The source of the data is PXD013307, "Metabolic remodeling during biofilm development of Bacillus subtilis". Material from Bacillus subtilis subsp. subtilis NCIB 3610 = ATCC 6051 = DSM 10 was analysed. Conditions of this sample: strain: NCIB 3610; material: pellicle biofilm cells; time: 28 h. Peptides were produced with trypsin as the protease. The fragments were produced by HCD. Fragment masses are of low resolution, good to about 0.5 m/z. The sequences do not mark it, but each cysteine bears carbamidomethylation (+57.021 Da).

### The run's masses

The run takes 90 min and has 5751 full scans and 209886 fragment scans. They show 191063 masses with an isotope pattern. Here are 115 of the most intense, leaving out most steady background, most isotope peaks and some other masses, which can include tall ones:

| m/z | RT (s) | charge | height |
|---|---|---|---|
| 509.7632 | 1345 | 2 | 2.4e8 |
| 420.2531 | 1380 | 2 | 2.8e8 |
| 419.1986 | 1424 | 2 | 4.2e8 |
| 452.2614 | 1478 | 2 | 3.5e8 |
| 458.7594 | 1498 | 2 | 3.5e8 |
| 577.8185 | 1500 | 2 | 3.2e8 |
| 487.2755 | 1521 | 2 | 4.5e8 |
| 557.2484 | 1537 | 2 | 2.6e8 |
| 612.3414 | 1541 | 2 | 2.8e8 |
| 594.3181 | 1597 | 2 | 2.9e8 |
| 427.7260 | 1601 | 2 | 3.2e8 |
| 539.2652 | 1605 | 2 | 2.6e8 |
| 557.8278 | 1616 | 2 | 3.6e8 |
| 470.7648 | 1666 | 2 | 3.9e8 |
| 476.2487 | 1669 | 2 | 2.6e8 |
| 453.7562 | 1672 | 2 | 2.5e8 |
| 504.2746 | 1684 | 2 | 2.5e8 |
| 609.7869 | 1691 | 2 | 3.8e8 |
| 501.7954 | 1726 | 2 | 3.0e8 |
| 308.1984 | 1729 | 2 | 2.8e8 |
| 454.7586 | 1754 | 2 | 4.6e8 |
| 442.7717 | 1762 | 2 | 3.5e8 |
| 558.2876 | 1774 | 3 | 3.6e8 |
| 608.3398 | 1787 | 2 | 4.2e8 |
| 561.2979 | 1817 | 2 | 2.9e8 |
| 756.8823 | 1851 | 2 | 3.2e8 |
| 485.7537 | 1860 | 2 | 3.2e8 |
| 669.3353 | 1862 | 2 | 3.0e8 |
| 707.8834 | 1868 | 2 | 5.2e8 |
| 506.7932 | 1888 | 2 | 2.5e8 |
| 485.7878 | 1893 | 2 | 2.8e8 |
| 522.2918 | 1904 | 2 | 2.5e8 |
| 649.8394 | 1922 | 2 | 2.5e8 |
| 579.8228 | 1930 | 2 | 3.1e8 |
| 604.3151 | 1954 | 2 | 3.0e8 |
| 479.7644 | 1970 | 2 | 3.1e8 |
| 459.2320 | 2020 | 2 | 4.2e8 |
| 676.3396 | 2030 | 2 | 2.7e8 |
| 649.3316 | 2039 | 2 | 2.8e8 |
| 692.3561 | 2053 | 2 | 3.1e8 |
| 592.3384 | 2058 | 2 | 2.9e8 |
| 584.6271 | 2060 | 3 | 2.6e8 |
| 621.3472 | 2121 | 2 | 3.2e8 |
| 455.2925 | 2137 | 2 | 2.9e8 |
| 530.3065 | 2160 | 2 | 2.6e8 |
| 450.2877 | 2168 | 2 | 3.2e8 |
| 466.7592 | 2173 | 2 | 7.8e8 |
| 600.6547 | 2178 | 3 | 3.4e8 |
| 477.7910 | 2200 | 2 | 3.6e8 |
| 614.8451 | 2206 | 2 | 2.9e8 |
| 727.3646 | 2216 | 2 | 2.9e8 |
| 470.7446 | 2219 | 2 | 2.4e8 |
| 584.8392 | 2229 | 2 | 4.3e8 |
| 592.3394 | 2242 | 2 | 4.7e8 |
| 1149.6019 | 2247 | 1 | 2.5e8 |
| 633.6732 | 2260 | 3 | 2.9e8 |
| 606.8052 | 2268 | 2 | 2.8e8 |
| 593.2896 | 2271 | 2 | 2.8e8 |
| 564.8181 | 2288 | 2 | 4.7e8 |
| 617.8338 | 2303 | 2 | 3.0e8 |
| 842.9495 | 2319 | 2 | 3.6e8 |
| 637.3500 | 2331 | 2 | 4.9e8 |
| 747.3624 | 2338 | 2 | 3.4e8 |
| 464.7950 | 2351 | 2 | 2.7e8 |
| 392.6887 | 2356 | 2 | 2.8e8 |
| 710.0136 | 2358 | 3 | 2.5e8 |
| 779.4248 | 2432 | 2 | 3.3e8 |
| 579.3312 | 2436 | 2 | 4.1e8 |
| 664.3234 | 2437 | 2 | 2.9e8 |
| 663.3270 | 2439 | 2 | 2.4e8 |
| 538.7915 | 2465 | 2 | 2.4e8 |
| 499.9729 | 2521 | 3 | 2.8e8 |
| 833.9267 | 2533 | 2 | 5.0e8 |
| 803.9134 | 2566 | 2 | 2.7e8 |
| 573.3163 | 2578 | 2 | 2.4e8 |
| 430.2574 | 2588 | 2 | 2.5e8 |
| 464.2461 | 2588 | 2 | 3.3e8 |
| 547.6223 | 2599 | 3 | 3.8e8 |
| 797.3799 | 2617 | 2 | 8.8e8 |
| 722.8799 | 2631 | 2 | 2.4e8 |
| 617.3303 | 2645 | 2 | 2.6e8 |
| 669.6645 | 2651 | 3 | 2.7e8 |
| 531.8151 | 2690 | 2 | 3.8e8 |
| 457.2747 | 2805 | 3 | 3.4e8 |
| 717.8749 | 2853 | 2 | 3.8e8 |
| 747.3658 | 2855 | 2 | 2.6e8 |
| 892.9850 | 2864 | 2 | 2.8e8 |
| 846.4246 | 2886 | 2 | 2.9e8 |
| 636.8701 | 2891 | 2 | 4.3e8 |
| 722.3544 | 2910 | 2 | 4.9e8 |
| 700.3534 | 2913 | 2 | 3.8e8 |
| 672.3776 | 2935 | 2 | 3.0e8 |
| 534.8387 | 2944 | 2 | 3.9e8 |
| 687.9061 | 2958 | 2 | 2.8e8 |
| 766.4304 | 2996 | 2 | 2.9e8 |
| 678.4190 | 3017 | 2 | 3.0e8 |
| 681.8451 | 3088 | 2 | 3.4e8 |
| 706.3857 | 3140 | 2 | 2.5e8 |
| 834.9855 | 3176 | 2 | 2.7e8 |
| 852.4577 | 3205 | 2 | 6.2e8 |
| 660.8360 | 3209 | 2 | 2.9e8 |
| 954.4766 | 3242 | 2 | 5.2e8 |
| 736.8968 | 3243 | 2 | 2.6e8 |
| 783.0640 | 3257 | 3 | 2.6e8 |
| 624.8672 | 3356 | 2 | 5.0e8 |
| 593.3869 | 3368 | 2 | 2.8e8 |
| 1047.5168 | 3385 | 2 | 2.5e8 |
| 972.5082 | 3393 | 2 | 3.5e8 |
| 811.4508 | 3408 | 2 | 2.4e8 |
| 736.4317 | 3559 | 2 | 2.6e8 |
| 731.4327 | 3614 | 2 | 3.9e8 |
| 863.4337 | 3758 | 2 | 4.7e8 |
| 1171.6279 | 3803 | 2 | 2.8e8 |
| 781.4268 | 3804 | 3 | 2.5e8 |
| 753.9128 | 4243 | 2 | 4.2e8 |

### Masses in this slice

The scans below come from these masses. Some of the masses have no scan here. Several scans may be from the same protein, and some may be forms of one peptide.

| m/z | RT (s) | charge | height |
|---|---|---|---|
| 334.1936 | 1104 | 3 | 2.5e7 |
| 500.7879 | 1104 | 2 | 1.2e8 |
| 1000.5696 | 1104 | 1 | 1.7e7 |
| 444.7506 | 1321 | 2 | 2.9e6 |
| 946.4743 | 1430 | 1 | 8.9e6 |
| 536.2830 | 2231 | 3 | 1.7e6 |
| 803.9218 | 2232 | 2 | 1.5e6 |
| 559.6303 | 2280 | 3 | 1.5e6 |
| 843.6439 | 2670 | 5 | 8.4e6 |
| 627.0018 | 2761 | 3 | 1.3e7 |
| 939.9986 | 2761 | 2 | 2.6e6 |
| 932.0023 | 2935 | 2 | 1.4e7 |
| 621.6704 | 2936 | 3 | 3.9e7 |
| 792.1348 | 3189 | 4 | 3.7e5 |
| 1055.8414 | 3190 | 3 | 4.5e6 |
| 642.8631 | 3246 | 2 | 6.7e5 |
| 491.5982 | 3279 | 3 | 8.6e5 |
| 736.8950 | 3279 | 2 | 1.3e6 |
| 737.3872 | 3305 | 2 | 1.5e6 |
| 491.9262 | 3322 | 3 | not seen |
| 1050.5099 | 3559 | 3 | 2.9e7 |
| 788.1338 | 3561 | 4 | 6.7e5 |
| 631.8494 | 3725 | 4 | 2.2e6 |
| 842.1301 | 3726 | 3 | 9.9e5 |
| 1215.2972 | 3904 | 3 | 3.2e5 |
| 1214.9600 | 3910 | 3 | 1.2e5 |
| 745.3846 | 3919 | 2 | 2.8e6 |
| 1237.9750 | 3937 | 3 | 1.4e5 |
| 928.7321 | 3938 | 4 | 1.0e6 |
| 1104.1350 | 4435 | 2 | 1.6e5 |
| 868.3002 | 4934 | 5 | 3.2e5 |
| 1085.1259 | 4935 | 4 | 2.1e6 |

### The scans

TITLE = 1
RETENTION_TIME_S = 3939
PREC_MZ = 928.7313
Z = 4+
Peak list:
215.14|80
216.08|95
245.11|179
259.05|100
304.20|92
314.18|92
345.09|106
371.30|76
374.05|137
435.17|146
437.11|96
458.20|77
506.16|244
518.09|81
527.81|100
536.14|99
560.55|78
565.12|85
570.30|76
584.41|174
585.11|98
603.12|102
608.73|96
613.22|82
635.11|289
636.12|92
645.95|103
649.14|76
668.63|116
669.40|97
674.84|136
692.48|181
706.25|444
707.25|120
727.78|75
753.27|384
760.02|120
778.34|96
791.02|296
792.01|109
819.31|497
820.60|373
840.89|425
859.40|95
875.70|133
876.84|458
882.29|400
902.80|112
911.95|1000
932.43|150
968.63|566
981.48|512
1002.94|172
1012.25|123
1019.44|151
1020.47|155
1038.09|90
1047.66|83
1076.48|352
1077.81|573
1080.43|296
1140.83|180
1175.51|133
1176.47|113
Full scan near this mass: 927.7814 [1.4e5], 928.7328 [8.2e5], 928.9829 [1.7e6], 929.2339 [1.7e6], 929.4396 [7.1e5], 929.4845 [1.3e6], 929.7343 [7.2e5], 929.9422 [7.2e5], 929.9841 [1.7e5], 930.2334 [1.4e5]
Leading candidate: EISKPIEGK[Butyryl]ESIAQVAAISAADEEVGSLIAEAMER
Confidence: low, 55%
Also possible: EISK[Butyryl]PIEGKESIAQVAAISAADEEVGSLIAEAMER (very low, 20%)
Explained peaks, taking the likeliest candidate:
- y2, 304.20
- y3, 435.17
- y4, 506.16
- y6, 706.25
- y7, 819.31
- y8, 932.43
- y9, 1019.44
- y10, 1076.48
- y11, 1175.51
- y19++, 981.48
- b4, 458.20
- b14++, 791.02
- b15++, 840.89
- b17++, 911.95
- b18+++, 645.95
- b20-H2O++, 1038.09
- a2, 215.14
- y5 or b11++, 635.11
- y6 iso1, 707.25
- y11 iso1, 1176.47

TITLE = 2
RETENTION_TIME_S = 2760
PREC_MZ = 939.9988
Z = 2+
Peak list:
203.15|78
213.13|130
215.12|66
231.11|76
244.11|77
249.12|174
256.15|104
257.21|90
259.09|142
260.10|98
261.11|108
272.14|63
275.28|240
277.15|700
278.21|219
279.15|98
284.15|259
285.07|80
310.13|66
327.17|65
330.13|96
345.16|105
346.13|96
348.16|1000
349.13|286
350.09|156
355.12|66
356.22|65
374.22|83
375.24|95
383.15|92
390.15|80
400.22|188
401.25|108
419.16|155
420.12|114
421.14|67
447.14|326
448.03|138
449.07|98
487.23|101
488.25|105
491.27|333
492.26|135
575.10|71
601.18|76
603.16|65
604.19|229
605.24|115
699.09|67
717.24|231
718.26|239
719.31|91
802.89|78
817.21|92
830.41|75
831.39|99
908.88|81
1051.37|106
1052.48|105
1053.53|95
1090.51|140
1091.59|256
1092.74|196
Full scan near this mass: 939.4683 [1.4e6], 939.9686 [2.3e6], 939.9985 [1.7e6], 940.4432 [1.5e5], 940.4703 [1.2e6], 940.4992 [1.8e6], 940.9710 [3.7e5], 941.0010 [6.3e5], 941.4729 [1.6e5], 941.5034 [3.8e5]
Leading candidate: M[Oxidation]EAVLDNPYILITDKK
Confidence: high, 99%
Explained peaks:
- y2, 275.28
- y3, 390.15
- y4, 491.27
- y5, 604.19
- y7, 830.41
- y9, 1090.51
- y10++, 603.16
- b2, 277.15
- b3, 348.16
- b4, 447.14
- b2-H2O, 259.09
- b3-H2O, 330.13
- a2, 249.12
- a4, 419.16
- y6 or y12++, 717.24
- y4 iso1, 492.26
- y5 iso1, 605.24

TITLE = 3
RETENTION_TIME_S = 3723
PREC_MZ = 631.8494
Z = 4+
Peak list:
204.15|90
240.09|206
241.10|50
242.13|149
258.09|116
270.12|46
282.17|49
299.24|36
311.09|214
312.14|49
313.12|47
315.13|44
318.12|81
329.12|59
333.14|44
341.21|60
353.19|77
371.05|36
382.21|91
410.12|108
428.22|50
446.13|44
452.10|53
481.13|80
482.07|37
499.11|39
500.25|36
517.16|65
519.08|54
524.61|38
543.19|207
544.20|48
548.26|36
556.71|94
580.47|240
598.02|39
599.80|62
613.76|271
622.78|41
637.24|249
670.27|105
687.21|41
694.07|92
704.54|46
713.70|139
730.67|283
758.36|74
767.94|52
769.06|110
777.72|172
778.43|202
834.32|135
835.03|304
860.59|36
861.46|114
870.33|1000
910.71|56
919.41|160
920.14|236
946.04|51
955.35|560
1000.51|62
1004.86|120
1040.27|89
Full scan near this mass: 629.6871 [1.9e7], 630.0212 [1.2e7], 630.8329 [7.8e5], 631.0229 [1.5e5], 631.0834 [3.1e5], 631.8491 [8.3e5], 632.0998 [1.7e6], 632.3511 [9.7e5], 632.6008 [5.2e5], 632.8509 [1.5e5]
Leading candidate: GMEQAVAVAIENLK[Butyryl]EISKPIEGK
Confidence: medium, 80%
Also possible: GMEQAVAVAIENLKEISK[Butyryl]PIEGK (very low, 10%)
Explained peaks, taking the likeliest candidate:
- y2, 204.15
- y3, 333.14
- y5, 543.19
- y9, 1000.51
- y12++, 713.70
- y13++, 778.43
- y14++, 834.32
- y14+++, 556.71
- y15++, 870.33
- y15+++, 580.47
- y17++, 955.35
- y17+++, 637.24
- y18++, 1004.86
- b3, 318.12
- b5, 517.16
- b7, 687.21
- y3-H2O, 315.13
- b5-H2O, 499.11
- b7-NH3 or y18+++, 670.27
- y19+++ or b19+++, 694.07
- y19++ or b19++, 1040.27
- y5 iso1, 544.20

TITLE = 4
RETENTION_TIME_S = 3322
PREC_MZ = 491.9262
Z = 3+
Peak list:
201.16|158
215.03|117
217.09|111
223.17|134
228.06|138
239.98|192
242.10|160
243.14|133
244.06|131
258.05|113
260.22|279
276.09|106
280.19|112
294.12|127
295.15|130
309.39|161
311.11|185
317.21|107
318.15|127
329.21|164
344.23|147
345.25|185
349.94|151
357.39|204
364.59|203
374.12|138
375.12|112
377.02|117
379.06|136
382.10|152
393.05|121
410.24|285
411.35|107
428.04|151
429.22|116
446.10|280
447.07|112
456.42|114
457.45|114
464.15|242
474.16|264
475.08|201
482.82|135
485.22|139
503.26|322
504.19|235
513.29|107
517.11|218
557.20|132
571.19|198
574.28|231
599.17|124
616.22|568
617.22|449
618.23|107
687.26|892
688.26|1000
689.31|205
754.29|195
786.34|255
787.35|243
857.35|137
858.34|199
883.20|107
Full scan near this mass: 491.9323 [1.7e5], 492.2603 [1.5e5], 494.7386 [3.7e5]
Leading candidate: GMEQAVAVAIEN[Deamidated]LK
Confidence: low, 50%
Also possible: GMEQ[Deamidated]AVAVAIENLK (very low, 35%)
Explained peaks, taking the likeliest candidate:
- y2, 260.22
- y3, 375.12
- y4, 504.19
- y6, 688.26
- y8, 858.34
- b4, 446.10
- b5, 517.11
- b6, 616.22
- b7, 687.26
- b7++, 344.23
- b8, 786.34
- b9, 857.35
- y2-H2O, 242.10
- b4-H2O, 428.04
- b4 iso1, 447.07
- y6 iso1, 689.31

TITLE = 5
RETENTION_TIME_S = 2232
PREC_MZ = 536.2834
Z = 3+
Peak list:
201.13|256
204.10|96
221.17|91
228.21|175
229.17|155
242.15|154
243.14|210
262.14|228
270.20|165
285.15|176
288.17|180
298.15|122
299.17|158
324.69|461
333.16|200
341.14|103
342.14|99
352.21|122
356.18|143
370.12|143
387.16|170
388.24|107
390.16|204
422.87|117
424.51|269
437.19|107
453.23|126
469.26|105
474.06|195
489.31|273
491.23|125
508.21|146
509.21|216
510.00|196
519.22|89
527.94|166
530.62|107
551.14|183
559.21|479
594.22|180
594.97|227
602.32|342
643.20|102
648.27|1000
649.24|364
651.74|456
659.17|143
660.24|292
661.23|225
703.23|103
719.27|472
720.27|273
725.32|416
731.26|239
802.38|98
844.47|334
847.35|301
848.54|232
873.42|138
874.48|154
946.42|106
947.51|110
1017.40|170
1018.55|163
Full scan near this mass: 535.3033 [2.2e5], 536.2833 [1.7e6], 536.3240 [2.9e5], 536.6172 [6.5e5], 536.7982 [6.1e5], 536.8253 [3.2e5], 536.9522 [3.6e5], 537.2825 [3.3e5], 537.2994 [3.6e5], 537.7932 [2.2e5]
Leading candidate: GTFNAVAVKAPGFGDR
Confidence: high, 99%
Explained peaks:
- y5, 551.14
- y6, 648.27
- y6++, 324.69
- y7, 719.27
- y8, 847.35
- y8++, 424.51
- y9, 946.42
- y10, 1017.40
- y10++, 509.21
- y11++, 559.21
- y12++, 594.22
- y13++, 651.74
- y14++, 725.32
- b5, 491.23
- y9++ or b5-NH3, 474.06
- y6 iso1, 649.24
- y7 iso1, 720.27

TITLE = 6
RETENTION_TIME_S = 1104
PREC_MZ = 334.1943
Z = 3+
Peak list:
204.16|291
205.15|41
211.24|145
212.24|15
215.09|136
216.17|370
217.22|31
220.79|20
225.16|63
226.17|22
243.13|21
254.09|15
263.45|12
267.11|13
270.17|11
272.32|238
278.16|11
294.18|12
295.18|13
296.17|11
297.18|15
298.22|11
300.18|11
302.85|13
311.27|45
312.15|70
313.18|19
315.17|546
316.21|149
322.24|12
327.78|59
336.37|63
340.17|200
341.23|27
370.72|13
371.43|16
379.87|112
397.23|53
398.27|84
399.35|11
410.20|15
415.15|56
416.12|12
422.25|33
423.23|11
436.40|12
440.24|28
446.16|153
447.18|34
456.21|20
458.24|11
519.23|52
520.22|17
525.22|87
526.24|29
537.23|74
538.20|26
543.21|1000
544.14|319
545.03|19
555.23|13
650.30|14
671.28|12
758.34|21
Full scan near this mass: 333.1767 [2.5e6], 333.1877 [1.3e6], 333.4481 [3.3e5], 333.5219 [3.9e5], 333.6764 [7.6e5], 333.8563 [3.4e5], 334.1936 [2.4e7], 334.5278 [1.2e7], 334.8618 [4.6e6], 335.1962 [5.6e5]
Leading candidate: EISKPIEGK
Confidence: high, 99%
Explained peaks:
- y2, 204.16
- y4, 446.16
- y5, 543.21
- y5++, 272.32
- y6++, 336.37
- y7, 758.34
- y7++, 379.87
- b2, 243.13
- y3-H2O, 315.17
- y5-H2O, 525.22
- b3-H2O, 312.15
- b4-H2O, 440.24
- b5-H2O, 537.23
- y4 iso1, 447.18
- b5-H2O iso1, 538.20
- y5 iso1, 544.14

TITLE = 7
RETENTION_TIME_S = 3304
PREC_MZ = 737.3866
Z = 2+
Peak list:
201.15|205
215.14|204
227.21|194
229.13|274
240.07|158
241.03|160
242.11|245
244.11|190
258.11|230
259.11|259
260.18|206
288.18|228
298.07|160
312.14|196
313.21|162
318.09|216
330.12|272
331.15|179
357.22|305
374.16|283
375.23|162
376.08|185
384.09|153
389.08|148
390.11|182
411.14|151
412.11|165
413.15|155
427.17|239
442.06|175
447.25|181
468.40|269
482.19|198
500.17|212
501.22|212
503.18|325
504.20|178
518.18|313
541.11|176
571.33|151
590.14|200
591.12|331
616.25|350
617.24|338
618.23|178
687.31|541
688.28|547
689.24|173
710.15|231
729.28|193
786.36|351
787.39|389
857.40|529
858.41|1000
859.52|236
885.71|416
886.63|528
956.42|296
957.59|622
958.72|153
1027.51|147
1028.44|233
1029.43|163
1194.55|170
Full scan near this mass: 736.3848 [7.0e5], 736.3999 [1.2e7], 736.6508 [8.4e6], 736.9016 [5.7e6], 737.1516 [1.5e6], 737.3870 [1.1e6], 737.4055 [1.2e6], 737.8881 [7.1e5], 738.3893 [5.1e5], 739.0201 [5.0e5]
Leading candidate: GMEQ[Deamidated]AVAVAIENLK
Confidence: fairly high, 85%
Also possible: GMEQAVAVAIEN[Deamidated]LK (very low, 10%)
Explained peaks, taking the likeliest candidate:
- y3, 374.16
- y4, 503.18
- y5, 616.25
- y6, 687.31
- y7, 786.36
- y8, 857.40
- y9, 956.42
- y10, 1027.51
- b3, 318.09
- b4, 447.25
- b5, 518.18
- b7, 688.28
- b8, 787.39
- b9, 858.41
- y2-H2O, 242.11
- b5-H2O, 500.17
- b5-NH3, 501.22
- b7 iso1, 689.24
- b9 iso1, 859.52

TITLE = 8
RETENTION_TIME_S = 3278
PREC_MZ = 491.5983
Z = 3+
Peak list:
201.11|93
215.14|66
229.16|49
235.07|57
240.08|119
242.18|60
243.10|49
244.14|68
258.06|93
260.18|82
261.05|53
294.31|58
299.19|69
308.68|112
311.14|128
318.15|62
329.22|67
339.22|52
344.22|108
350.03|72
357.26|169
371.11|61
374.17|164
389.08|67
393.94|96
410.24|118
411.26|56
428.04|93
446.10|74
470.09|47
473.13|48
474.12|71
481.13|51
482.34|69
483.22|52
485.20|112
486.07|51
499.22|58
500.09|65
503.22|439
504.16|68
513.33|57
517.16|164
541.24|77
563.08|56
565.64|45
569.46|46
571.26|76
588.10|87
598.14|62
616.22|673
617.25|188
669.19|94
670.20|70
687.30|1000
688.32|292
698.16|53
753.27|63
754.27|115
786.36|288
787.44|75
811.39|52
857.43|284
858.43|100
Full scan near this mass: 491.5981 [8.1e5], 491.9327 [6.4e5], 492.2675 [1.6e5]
Compared with scan 7, this peptide measures about 0.99 Da lighter. Recurring here: that scan's b3, y3 and y4.
Leading candidate: GMEQAVAVAIENLK
Confidence: high, 99%
Explained peaks:
- y2, 260.18
- y3, 374.17
- y4, 503.22
- b3, 318.15
- b4, 446.10
- b5, 517.16
- y2-H2O, 242.18
- y3-NH3, 357.26
- y4-H2O, 485.20
- b4-H2O, 428.04
- b5-NH3, 500.09
- y5++ or b6++, 308.68
- b7++ or y6++, 344.22
- y7++ or b8++, 393.94
- b6 or y5, 616.22
- b7 or y6, 687.30
- b8 or y7, 786.36
- y8 or b9, 857.43
- y4 iso1, 504.16

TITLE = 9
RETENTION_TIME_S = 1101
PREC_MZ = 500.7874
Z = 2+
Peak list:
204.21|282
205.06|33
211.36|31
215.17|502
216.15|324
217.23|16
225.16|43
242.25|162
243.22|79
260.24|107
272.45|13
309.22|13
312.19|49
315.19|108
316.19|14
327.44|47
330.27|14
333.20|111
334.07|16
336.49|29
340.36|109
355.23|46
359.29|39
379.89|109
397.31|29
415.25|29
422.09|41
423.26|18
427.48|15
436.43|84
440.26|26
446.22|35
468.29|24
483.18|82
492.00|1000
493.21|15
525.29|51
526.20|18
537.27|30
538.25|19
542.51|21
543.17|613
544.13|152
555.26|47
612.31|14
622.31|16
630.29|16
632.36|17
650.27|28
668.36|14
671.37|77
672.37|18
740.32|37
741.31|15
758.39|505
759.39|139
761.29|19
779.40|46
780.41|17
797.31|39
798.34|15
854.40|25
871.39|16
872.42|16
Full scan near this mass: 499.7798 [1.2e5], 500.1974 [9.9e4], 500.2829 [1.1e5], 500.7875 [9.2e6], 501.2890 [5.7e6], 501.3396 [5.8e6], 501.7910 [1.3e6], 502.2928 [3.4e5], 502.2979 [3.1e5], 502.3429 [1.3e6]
The same neutral mass as scan 6, at another charge and at about the same time. Recurring here: that scan's y2, y4, y5, y7 and y7++.
Leading candidate: EISKPIEGK
Confidence: high, 99%
Explained peaks:
- y2, 204.21
- y3, 333.20
- y4, 446.22
- y5, 543.17
- y6, 671.37
- y7, 758.39
- y7++, 379.89
- y8++, 436.43
- b5, 555.26
- b7, 797.31
- y3-H2O, 315.19
- y5-H2O, 525.29
- y7-H2O, 740.32
- b2-H2O, 225.16
- b3-H2O, 312.19
- b4-H2O, 440.26
- b5-H2O, 537.27
- b6-H2O, 650.27
- b7-H2O, 779.40
- a2, 215.17
- precursor-H2O++, 492.00
- y5-H2O iso1, 526.20
- y5 iso1, 544.13
- y6 iso1, 672.37
- y7-H2O iso1, 741.31
- y7 iso1, 759.39
- b7 iso1, 798.34

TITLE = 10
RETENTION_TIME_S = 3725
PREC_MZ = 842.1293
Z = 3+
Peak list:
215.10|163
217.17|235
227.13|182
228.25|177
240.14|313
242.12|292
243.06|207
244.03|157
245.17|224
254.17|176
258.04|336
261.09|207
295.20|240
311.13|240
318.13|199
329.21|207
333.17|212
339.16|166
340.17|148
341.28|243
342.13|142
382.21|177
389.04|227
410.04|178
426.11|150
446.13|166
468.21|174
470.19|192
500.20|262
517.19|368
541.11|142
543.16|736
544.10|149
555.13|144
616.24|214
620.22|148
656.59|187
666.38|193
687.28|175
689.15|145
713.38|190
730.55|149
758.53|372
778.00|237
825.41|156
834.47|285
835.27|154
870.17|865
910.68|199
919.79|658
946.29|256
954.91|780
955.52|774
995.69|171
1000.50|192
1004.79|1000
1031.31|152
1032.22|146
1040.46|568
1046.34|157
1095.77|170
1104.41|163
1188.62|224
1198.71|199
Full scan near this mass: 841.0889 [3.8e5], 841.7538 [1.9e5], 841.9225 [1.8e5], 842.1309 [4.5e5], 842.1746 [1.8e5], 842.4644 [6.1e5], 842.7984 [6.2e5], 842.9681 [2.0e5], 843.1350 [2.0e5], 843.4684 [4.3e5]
Relative to scan 8, the neutral mass is about 1051.59 Da heavier. The peaks in common include that scan's b3, b4 and b5.
Leading candidate: GMEQAVAVAIENLK[Butyryl]EISKPIEGK
Confidence: fairly high, 90%
Explained peaks:
- y3, 333.17
- y5, 543.16
- y7, 758.53
- y9, 1000.50
- y10, 1198.71
- y11++, 656.59
- y12++, 713.38
- y13++, 778.00
- y14++, 834.47
- y15++, 870.17
- y16++, 919.79
- y17++, 954.91
- y18++, 1004.79
- y20++, 1104.41
- b3, 318.13
- b4, 446.13
- b5, 517.19
- b6, 616.24
- b7, 687.28
- b5-NH3, 500.20
- y19++ or b19++, 1040.46
- y5 iso1, 544.10

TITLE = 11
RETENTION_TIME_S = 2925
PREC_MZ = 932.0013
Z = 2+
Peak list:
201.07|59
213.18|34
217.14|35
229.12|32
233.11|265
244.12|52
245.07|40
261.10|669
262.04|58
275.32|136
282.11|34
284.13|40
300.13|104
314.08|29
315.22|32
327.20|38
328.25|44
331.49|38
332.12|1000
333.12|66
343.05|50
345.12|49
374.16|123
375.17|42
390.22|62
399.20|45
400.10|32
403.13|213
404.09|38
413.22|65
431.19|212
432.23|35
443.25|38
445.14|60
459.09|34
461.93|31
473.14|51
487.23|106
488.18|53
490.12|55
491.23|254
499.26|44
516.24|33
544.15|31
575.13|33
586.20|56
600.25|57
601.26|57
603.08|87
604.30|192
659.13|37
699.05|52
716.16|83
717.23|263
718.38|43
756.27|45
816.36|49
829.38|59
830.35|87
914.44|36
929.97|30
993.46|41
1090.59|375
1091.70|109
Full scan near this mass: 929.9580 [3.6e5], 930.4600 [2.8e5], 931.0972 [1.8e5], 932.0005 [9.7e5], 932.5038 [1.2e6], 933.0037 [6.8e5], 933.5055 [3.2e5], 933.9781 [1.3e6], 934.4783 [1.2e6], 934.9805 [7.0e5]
Compared with scan 2, the neutral mass is about 15.99 Da lighter. Shared peaks include scan 2's y2, y3, y4, y5, y7, y9 and y10++. Moved by the same mass: that scan's b2 to 261.10, b3 to 332.12, b4 to 431.19.
Leading candidate: MEAVLDNPYILITDKK
Confidence: high, 99%
Explained peaks:
- y2, 275.32
- y3, 390.22
- y4, 491.23
- y5, 604.30
- y7, 830.35
- y9, 1090.59
- y10++, 603.08
- b2, 261.10
- b3, 332.12
- b4, 431.19
- b5, 544.15
- y4-H2O, 473.14
- b3-H2O, 314.08
- b4-H2O, 413.22
- b7-NH3, 756.27
- a2, 233.11
- a4, 403.13
- a5, 516.24
- y6 or y12++, 717.23
- b4 iso1, 432.23
- y9 iso1, 1091.70

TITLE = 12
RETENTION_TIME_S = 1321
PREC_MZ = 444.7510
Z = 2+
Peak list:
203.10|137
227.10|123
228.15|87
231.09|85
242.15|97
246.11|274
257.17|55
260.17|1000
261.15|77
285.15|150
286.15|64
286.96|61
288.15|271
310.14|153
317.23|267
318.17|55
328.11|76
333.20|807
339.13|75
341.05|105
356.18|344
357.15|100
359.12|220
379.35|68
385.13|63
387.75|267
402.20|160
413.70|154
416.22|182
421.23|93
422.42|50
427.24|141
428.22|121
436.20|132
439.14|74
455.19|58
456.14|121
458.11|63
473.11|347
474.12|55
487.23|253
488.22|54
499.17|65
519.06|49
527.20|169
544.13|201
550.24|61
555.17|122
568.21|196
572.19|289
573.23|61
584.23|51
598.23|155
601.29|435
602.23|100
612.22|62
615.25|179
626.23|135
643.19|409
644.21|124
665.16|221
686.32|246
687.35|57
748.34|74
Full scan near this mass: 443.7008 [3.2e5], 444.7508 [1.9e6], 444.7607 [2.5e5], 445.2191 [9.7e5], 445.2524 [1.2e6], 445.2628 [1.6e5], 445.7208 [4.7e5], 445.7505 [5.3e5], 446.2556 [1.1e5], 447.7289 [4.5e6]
Leading candidate: GT[Dehydrated]FNAVAVK
Confidence: fairly high, 90%
Explained peaks:
- y2, 246.11
- y3, 317.23
- y4, 416.22
- y5, 487.23
- y6, 601.29
- y7, 748.34
- b3, 288.15
- b4, 402.20
- b5, 473.11
- b6, 572.19
- b7, 643.19
- y6-NH3, 584.23
- b4-NH3, 385.13
- b5-H2O, 455.19
- b5-NH3, 456.14
- b6-NH3, 555.17
- b7-NH3, 626.23
- a3, 260.17
- b5 iso1, 474.12
- y5 iso1, 488.22
- b6 iso1, 573.23
- y6 iso1, 602.23
- b7 iso1, 644.21

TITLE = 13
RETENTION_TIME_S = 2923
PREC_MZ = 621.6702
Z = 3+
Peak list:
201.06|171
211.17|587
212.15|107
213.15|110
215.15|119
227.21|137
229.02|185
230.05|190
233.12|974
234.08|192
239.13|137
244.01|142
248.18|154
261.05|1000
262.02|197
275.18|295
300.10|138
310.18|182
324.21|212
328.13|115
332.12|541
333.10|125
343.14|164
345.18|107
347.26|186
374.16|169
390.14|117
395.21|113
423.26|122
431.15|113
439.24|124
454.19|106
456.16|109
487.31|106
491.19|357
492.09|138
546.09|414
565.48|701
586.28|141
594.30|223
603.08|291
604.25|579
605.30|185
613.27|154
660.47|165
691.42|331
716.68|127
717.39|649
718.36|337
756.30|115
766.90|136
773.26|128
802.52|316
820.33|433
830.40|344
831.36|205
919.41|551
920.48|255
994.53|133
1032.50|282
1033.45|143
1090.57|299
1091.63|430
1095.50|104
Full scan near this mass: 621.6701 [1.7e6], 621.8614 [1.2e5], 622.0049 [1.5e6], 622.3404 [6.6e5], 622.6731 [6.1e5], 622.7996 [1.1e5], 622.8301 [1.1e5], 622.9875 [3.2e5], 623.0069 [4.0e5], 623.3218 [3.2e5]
The same neutral mass as scan 11, in a different charge state and at about the same time. Recurring here: that scan's b4, y2, y3, y4, y5, y7, y9 and y10++.
Leading candidate: MEAVLDNPYILITDKK
Confidence: high, 99%
Explained peaks:
- y2, 275.18
- y3, 390.14
- y4, 491.19
- y5, 604.25
- y6, 717.39
- y7, 830.40
- y9, 1090.57
- y9++, 546.09
- y10++, 603.08
- y11++, 660.47
- y13++, 766.90
- b2, 261.05
- b4, 431.15
- b7, 773.26
- y5-H2O, 586.28
- b7-NH3, 756.30
- a2, 233.12
- b3 or y8+++, 332.12
- y4 iso1, 492.09
- y5 iso1, 605.30
- y6 iso1, 718.36
- y7 iso1, 831.36

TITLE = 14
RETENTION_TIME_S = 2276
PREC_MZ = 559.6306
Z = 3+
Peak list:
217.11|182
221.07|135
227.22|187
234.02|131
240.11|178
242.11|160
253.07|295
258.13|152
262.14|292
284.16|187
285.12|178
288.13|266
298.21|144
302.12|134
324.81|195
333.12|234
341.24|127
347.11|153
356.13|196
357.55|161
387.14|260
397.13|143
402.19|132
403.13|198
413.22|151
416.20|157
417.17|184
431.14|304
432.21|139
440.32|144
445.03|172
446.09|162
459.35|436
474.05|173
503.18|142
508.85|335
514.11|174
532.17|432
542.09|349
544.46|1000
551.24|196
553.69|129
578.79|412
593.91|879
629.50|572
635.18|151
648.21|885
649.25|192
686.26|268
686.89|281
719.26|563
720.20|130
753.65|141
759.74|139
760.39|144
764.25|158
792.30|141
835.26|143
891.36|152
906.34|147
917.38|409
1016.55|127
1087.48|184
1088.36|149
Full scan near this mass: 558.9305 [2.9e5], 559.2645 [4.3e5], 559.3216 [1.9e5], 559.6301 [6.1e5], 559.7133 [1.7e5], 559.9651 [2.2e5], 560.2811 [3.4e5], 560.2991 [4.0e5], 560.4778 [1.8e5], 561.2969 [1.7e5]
Against scan 5, this peptide measures about 70.04 Da heavier. The peaks in common include scan 5's y5, y6, y6++ and y7. Moved by the same mass, divided by the ion's charge: scan 5's y8 to 917.38, y8++ to 459.35, y9 to 1016.55, y10 to 1087.48, y10++ to 544.46.
Leading candidate: GTFNAVAVK[Butyryl]APGFGDR
Confidence: medium, 80%
Explained peaks:
- y3, 347.11
- y5, 551.24
- y6, 648.21
- y6++, 324.81
- y7, 719.26
- y8, 917.38
- y8++, 459.35
- y9, 1016.55
- y9++, 508.85
- y10, 1087.48
- y10++, 544.46
- y11++, 593.91
- y12++, 629.50
- y13++, 686.26
- y14++, 759.74
- b8, 760.39
- b3-H2O, 288.13
- b4-H2O, 402.19
- b4-NH3, 403.13
- b5-NH3, 474.05
- precursor-H2O+++, 553.69
- y6 iso1, 649.25
- y7 iso1, 720.20
- y10 iso1, 1088.36

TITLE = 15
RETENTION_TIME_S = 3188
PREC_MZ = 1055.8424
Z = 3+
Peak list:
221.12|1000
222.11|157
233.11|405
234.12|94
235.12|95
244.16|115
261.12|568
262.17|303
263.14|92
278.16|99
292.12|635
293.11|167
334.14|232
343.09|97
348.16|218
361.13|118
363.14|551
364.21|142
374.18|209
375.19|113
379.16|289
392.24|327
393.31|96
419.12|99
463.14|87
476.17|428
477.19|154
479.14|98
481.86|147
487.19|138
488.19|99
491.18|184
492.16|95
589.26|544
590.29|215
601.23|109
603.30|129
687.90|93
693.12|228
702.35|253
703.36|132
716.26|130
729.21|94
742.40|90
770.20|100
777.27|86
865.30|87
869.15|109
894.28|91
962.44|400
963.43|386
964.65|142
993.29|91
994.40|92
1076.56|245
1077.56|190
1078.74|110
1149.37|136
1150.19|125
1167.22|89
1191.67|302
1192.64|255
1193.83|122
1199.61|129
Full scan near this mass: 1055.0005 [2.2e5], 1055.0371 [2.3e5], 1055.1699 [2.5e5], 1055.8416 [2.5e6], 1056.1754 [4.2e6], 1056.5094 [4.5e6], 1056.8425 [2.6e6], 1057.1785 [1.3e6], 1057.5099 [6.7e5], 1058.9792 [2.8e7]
Leading candidate: GYASPYMVTDSDKM[Oxidation]EAVLDNPYILITDK
Confidence: fairly high, 85%
Also possible: GYASPYM[Oxidation]VTDSDKMEAVLDNPYILITDK (very low, 15%)
Explained peaks, taking the likeliest candidate:
- y3, 363.14
- y5, 589.26
- y6, 702.35
- y7, 865.30
- y8, 962.44
- y8++, 481.86
- y9, 1076.56
- y10, 1191.67
- y20++, 1149.37
- b2, 221.12
- b3, 292.12
- b4, 379.16
- b7, 770.20
- y2-H2O, 244.16
- b4-H2O, 361.13
- y4 or b5, 476.17
- y3 iso1, 364.21
- y5 iso1, 590.29
- y6 iso1, 703.36
- y9 iso1, 1077.56
- y10 iso1, 1192.64

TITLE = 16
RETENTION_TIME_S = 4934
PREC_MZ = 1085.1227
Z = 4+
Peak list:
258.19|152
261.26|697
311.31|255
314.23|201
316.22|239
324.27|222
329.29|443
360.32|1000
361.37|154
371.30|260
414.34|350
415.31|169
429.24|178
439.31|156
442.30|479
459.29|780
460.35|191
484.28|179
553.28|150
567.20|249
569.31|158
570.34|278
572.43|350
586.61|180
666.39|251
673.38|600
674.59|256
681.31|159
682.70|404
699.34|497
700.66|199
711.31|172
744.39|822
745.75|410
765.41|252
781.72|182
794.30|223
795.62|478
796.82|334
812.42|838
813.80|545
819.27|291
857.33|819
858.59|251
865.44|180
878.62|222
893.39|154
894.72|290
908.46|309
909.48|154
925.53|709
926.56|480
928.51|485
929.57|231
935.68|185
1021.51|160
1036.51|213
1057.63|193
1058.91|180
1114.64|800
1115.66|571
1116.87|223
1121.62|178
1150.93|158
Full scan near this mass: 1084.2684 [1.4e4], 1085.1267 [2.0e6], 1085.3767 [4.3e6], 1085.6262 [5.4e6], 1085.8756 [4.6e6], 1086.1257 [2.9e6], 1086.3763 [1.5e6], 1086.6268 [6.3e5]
Leading candidate: ITNIQEILPVLEQVVQQGKPLLLIAEDVEGEALATLVVNK
Confidence: fairly high, 90%
Explained peaks:
- y2, 261.26
- y3, 360.32
- y4, 459.29
- y5, 572.43
- y6, 673.38
- y7, 744.39
- y8++, 429.24
- y9, 928.51
- y10, 1057.63
- y11, 1114.64
- b3, 329.29
- b4, 442.30
- b5, 570.34
- b6, 699.34
- b7, 812.42
- b8, 925.53
- b10, 1121.62
- b5-NH3, 553.28
- b6-H2O, 681.31
- b8-NH3, 908.46
- y3 iso1, 361.37
- y4 iso1, 460.35
- b8-NH3 iso1, 909.48
- b8 iso1, 926.56
- y9 iso1, 929.57
- y11 iso1, 1115.66

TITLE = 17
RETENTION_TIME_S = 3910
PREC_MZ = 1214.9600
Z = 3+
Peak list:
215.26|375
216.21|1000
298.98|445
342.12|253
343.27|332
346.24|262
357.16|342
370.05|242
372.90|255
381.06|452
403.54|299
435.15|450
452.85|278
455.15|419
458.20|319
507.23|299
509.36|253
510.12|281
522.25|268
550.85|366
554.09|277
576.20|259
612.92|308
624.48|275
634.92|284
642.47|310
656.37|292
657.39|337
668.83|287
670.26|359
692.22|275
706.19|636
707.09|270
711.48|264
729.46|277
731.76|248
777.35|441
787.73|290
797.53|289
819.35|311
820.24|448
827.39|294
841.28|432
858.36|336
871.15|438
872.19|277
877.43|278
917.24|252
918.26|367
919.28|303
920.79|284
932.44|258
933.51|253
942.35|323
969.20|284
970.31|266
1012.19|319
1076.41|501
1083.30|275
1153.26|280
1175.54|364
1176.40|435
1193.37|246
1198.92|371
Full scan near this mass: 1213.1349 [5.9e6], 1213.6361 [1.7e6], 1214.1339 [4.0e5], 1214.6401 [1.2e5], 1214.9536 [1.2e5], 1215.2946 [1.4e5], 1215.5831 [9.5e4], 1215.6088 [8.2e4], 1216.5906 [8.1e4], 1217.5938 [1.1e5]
Leading candidate: EISKPIEGKESIAQVAAISAADEEVGSLIAEAMER with an M+1 precursor
Confidence: fairly high, 90%
Also possible: EISKPIEGKESIAQ[Deamidated]VAAISAADEEVGSLIAEAMER (very low, 5%)
Explained peaks, taking the likeliest candidate:
- y3, 435.15
- y6, 706.19
- y7, 819.35
- y8, 932.44
- y9++, 510.12
- y10, 1076.41
- y11, 1175.54
- b4, 458.20
- b12++, 656.37
- b20++, 1012.19
- y6 iso1, 707.09

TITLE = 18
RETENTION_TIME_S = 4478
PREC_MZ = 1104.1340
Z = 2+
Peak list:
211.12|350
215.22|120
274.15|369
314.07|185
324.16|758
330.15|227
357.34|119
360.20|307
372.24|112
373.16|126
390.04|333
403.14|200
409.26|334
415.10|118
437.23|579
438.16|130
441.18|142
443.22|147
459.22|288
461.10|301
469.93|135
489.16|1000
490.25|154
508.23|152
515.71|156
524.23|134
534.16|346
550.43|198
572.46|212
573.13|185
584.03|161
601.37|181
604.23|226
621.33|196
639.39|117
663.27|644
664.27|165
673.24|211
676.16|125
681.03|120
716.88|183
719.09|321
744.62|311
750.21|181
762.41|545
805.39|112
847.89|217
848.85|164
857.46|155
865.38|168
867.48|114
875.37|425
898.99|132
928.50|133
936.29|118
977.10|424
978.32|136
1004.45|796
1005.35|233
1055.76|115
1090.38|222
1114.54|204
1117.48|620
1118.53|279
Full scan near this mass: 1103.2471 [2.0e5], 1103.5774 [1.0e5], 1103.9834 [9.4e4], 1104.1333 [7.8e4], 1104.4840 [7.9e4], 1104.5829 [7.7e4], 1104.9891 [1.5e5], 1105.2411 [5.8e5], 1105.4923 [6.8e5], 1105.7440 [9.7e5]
Relative to scan 16, this peptide measures about 2130.21 Da lighter. The peaks in common include that scan's y3, y4, y5, y7, y9 and y11.
Leading candidate: PLLLIAEDVEGEALATLVVNK
Confidence: fairly high, 90%
Also possible: PLLIIAEDVEGEALATLVVNK (very low, 5%)
Explained peaks, taking the likeliest candidate:
- y3, 360.20
- y4, 459.22
- y5, 572.46
- y7, 744.62
- y8, 857.46
- y9, 928.50
- y11, 1114.54
- y20++, 1055.76
- b2, 211.12
- b3, 324.16
- b4, 437.23
- b5, 550.43
- b6, 621.33
- b8, 865.38
- y4-H2O, 441.18
- a4, 409.26
- b4 iso1, 438.16

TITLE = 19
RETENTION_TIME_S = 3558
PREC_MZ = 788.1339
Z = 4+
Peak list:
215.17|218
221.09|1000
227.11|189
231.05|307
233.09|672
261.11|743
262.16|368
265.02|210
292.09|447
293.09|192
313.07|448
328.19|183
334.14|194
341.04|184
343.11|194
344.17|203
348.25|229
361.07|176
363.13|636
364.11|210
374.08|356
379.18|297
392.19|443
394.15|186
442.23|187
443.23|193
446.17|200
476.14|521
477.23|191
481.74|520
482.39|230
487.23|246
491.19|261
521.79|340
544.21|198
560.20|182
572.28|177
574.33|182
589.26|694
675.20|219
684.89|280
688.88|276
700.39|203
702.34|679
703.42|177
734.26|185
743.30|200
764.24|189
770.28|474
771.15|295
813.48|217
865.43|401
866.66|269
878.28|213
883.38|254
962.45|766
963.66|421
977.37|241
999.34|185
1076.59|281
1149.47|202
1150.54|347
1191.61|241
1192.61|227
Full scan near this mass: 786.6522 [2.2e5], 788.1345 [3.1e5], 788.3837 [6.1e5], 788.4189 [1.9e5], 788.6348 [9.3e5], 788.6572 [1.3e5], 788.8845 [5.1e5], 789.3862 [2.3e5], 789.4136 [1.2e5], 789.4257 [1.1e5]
Relative to scan 15, the neutral mass is about 16.00 Da lighter. The peaks in common include that scan's y3, y5, y6, y7, y8, y8++, y9 and y10.
Leading candidate: GYASPYMVTDSDKMEAVLDNPYILITDK
Confidence: high, 99%
Explained peaks:
- y3, 363.13
- y5, 589.26
- y6, 702.34
- y7, 865.43
- y8, 962.45
- y8++, 481.74
- y9, 1076.59
- y10, 1191.61
- y26+++, 977.37
- b2, 221.09
- b3, 292.09
- b4, 379.18
- b7, 770.28
- y5-NH3, 572.28
- b4-H2O, 361.07
- b5 or y4, 476.14
- y3 iso1, 364.11
- y6 iso1, 703.42
- b7 iso1, 771.15
- y10 iso1, 1192.61

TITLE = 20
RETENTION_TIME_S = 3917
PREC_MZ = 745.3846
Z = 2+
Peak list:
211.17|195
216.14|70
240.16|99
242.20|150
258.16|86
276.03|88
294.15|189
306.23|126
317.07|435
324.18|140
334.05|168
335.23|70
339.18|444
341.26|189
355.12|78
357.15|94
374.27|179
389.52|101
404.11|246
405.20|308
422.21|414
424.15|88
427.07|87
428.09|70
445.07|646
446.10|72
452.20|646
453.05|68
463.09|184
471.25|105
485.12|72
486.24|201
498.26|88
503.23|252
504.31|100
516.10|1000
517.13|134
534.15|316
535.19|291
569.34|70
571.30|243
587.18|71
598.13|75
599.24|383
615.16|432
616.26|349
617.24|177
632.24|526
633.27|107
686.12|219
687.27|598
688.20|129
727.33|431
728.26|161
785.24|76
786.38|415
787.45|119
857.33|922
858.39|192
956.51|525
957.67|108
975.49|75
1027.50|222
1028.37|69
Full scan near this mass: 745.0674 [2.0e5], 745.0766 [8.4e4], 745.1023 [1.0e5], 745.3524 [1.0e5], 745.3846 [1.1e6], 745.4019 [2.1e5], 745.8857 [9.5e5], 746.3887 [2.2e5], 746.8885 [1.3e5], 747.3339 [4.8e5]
Relative to scan 7, this peptide measures about 16.00 Da heavier. Recurring here: scan 7's y3, y4, y6, y7, y8, y9 and y10. Shifted by that mass: scan 7's b3 to 334.05, b4 to 463.09, b5 to 534.15.
Leading candidate: GM[Oxidation]EQ[Deamidated]AVAVAIENLK
Confidence: fairly high, 95%
Explained peaks:
- y3, 374.27
- y4, 503.23
- y6, 687.27
- y7, 786.38
- y8, 857.33
- y9, 956.51
- y10, 1027.50
- b3, 334.05
- b4, 463.09
- b5, 534.15
- y3-NH3, 357.15
- y4-H2O, 485.12
- y4-NH3, 486.24
- y5-H2O, 598.13
- y5-NH3, 599.24
- b4-H2O, 445.07
- b5-H2O, 516.10
- b6-H2O, 615.16
- b7-H2O, 686.12
- b8-H2O, 785.24
- y4 iso1, 504.31
- y6 iso1, 688.20
- y7 iso1, 787.45
- y8 iso1, 858.39
- y9 iso1, 957.67
- y10 iso1, 1028.37

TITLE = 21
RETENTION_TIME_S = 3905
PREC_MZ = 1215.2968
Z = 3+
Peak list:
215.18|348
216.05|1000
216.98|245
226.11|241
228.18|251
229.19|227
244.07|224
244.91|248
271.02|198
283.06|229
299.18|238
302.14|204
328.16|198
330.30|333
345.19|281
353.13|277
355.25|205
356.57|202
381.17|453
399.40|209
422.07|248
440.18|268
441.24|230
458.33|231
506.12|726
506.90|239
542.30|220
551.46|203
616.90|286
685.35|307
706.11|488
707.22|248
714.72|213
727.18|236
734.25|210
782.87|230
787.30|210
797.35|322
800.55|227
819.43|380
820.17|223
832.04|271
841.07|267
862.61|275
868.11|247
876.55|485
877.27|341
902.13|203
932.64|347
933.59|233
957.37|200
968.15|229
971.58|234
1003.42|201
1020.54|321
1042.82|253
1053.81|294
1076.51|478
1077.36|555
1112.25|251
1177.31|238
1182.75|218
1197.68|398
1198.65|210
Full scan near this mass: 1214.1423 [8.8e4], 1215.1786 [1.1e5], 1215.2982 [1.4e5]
Leading candidate: EISKPIEGKESIAQVAAISAADEEVGSLIAEAMER with an M+2 precursor
Confidence: fairly high, 90%
Explained peaks:
- y4, 506.12
- y6, 706.11
- y7, 819.43
- y8, 932.64
- y10, 1076.51
- b3, 330.30
- b4, 458.33
- b7, 797.35
- b7++, 399.40
- b16++, 841.07
- b17++, 876.55
- b4-H2O, 440.18
- a2, 215.18
- a3, 302.14
- y6 iso1, 707.22
- y8 iso1, 933.59

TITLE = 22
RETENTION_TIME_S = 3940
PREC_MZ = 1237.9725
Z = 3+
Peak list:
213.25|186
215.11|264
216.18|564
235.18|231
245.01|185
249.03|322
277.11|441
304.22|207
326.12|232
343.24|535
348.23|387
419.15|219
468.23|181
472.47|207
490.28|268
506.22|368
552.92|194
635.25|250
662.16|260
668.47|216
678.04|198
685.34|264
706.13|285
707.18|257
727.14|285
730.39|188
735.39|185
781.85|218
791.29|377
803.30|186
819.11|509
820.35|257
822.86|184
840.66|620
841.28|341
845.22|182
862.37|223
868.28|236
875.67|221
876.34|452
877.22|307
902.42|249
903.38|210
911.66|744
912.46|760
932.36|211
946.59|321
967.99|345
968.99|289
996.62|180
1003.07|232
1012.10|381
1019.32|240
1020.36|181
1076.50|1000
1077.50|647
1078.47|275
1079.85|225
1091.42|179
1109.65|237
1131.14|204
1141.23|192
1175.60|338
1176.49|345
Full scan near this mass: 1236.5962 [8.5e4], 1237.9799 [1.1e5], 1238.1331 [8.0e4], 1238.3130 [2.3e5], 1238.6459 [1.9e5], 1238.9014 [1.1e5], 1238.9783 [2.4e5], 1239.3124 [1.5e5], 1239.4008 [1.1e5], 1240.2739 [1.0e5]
Leading candidate: no confident match

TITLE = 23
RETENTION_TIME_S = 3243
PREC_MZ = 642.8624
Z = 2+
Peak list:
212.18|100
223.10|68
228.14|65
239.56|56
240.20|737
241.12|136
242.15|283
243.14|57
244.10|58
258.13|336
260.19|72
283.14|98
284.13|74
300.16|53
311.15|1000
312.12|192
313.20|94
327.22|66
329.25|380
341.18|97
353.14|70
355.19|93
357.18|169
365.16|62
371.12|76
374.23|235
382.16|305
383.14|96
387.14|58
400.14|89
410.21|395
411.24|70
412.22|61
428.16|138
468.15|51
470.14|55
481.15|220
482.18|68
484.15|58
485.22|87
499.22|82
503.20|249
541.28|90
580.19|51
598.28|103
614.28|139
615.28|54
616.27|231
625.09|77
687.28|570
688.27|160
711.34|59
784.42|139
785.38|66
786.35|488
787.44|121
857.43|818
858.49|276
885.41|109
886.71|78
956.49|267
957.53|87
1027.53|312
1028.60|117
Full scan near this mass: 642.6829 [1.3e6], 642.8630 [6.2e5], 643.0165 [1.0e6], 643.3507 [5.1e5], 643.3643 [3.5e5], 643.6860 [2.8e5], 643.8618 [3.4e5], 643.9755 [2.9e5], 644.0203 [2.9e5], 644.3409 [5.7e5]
Against scan 8, this peptide measures about 188.06 Da lighter. Shared peaks include scan 8's y2, y3 and y4. Shifted by that mass: scan 8's b4 to 258.13 (b2 here), b5 to 329.25 (b3 here).
Leading candidate: EQAVAVAIENLK
Confidence: high, 99%
Explained peaks:
- y2, 260.19
- y3, 374.23
- y4, 503.20
- y5, 616.27
- y6, 687.28
- y7, 786.35
- y8, 857.43
- y9, 956.49
- y10, 1027.53
- b2, 258.13
- b3, 329.25
- b4, 428.16
- b5, 499.22
- b6, 598.28
- y2-H2O, 242.15
- y3-NH3, 357.18
- y4-H2O, 485.22
- b3-H2O, 311.15
- b4-H2O, 410.21
- b5-H2O, 481.15
- b6-H2O, 580.19
- a4, 400.14
- y6 iso1, 688.27
- y7 iso1, 787.44
- y8 iso1, 858.49
- y9 iso1, 957.53
- y10 iso1, 1028.60

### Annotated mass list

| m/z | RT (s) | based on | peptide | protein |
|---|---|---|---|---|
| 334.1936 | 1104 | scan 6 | EISKPIEGK | groEL |
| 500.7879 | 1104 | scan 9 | EISKPIEGK | groEL |
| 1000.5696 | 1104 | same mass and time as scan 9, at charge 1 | EISKPIEGK | groEL |
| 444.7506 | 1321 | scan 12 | GT[Dehydrated]FNAVAVK | groEL |
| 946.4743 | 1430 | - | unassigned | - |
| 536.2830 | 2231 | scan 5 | GTFNAVAVKAPGFGDR | groEL |
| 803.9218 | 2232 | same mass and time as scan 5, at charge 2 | GTFNAVAVKAPGFGDR | groEL |
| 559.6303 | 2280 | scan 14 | GTFNAVAVK[Butyryl]APGFGDR (uncertain) | groEL, if the peptide is right |
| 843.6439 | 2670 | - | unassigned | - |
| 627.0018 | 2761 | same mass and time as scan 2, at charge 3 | M[Oxidation]EAVLDNPYILITDKK | groEL |
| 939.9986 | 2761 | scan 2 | M[Oxidation]EAVLDNPYILITDKK | groEL |
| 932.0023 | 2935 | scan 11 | MEAVLDNPYILITDKK | groEL |
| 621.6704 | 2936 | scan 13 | MEAVLDNPYILITDKK | groEL |
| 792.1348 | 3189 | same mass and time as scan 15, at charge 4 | GYASPYMVTDSDKM[Oxidation]EAVLDNPYILITDK (site uncertain) | groEL |
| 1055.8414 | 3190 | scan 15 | GYASPYMVTDSDKM[Oxidation]EAVLDNPYILITDK (site uncertain) | groEL |
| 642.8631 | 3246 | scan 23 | EQAVAVAIENLK | groEL |
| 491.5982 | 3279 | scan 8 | GMEQAVAVAIENLK | groEL |
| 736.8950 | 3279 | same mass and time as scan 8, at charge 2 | GMEQAVAVAIENLK | groEL |
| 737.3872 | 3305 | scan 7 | GMEQ[Deamidated]AVAVAIENLK (site uncertain) | groEL |
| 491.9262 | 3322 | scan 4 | GMEQAVAVAIEN[Deamidated]LK (site uncertain) | groEL |
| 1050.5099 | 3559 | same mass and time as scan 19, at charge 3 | GYASPYMVTDSDKMEAVLDNPYILITDK | groEL |
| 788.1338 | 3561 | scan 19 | GYASPYMVTDSDKMEAVLDNPYILITDK | groEL |
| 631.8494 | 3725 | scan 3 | GMEQAVAVAIENLK[Butyryl]EISKPIEGK (site uncertain) | groEL |
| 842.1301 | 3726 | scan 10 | GMEQAVAVAIENLK[Butyryl]EISKPIEGK | groEL |
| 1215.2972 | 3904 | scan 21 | EISKPIEGKESIAQVAAISAADEEVGSLIAEAMER with an M+2 precursor | groEL |
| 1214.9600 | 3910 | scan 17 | EISKPIEGKESIAQVAAISAADEEVGSLIAEAMER with an M+1 precursor | groEL |
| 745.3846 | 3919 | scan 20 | GM[Oxidation]EQ[Deamidated]AVAVAIENLK | groEL |
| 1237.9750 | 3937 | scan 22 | unassigned | - |
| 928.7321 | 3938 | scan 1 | EISKPIEGK[Butyryl]ESIAQVAAISAADEEVGSLIAEAMER (uncertain) | groEL, if the peptide is right |
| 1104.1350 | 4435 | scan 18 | PLLLIAEDVEGEALATLVVNK | groEL |
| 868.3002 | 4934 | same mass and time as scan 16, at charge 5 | ITNIQEILPVLEQVVQQGKPLLLIAEDVEGEALATLVVNK | groEL |
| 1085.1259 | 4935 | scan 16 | ITNIQEILPVLEQVVQQGKPLLLIAEDVEGEALATLVVNK | groEL |

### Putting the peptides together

- Scans 2, 3, 4, 5, 6, 7, 8, 9, 10, 11, 12, 13, 15, 16, 17, 18, 19, 20, 21 and 23: 11 peptides of Chaperonin GroEL (groEL, P28598). These scans cover residues 118-166, 196-264 and 267-282 of its 544 residues. Scans 1 and 14 may belong here too.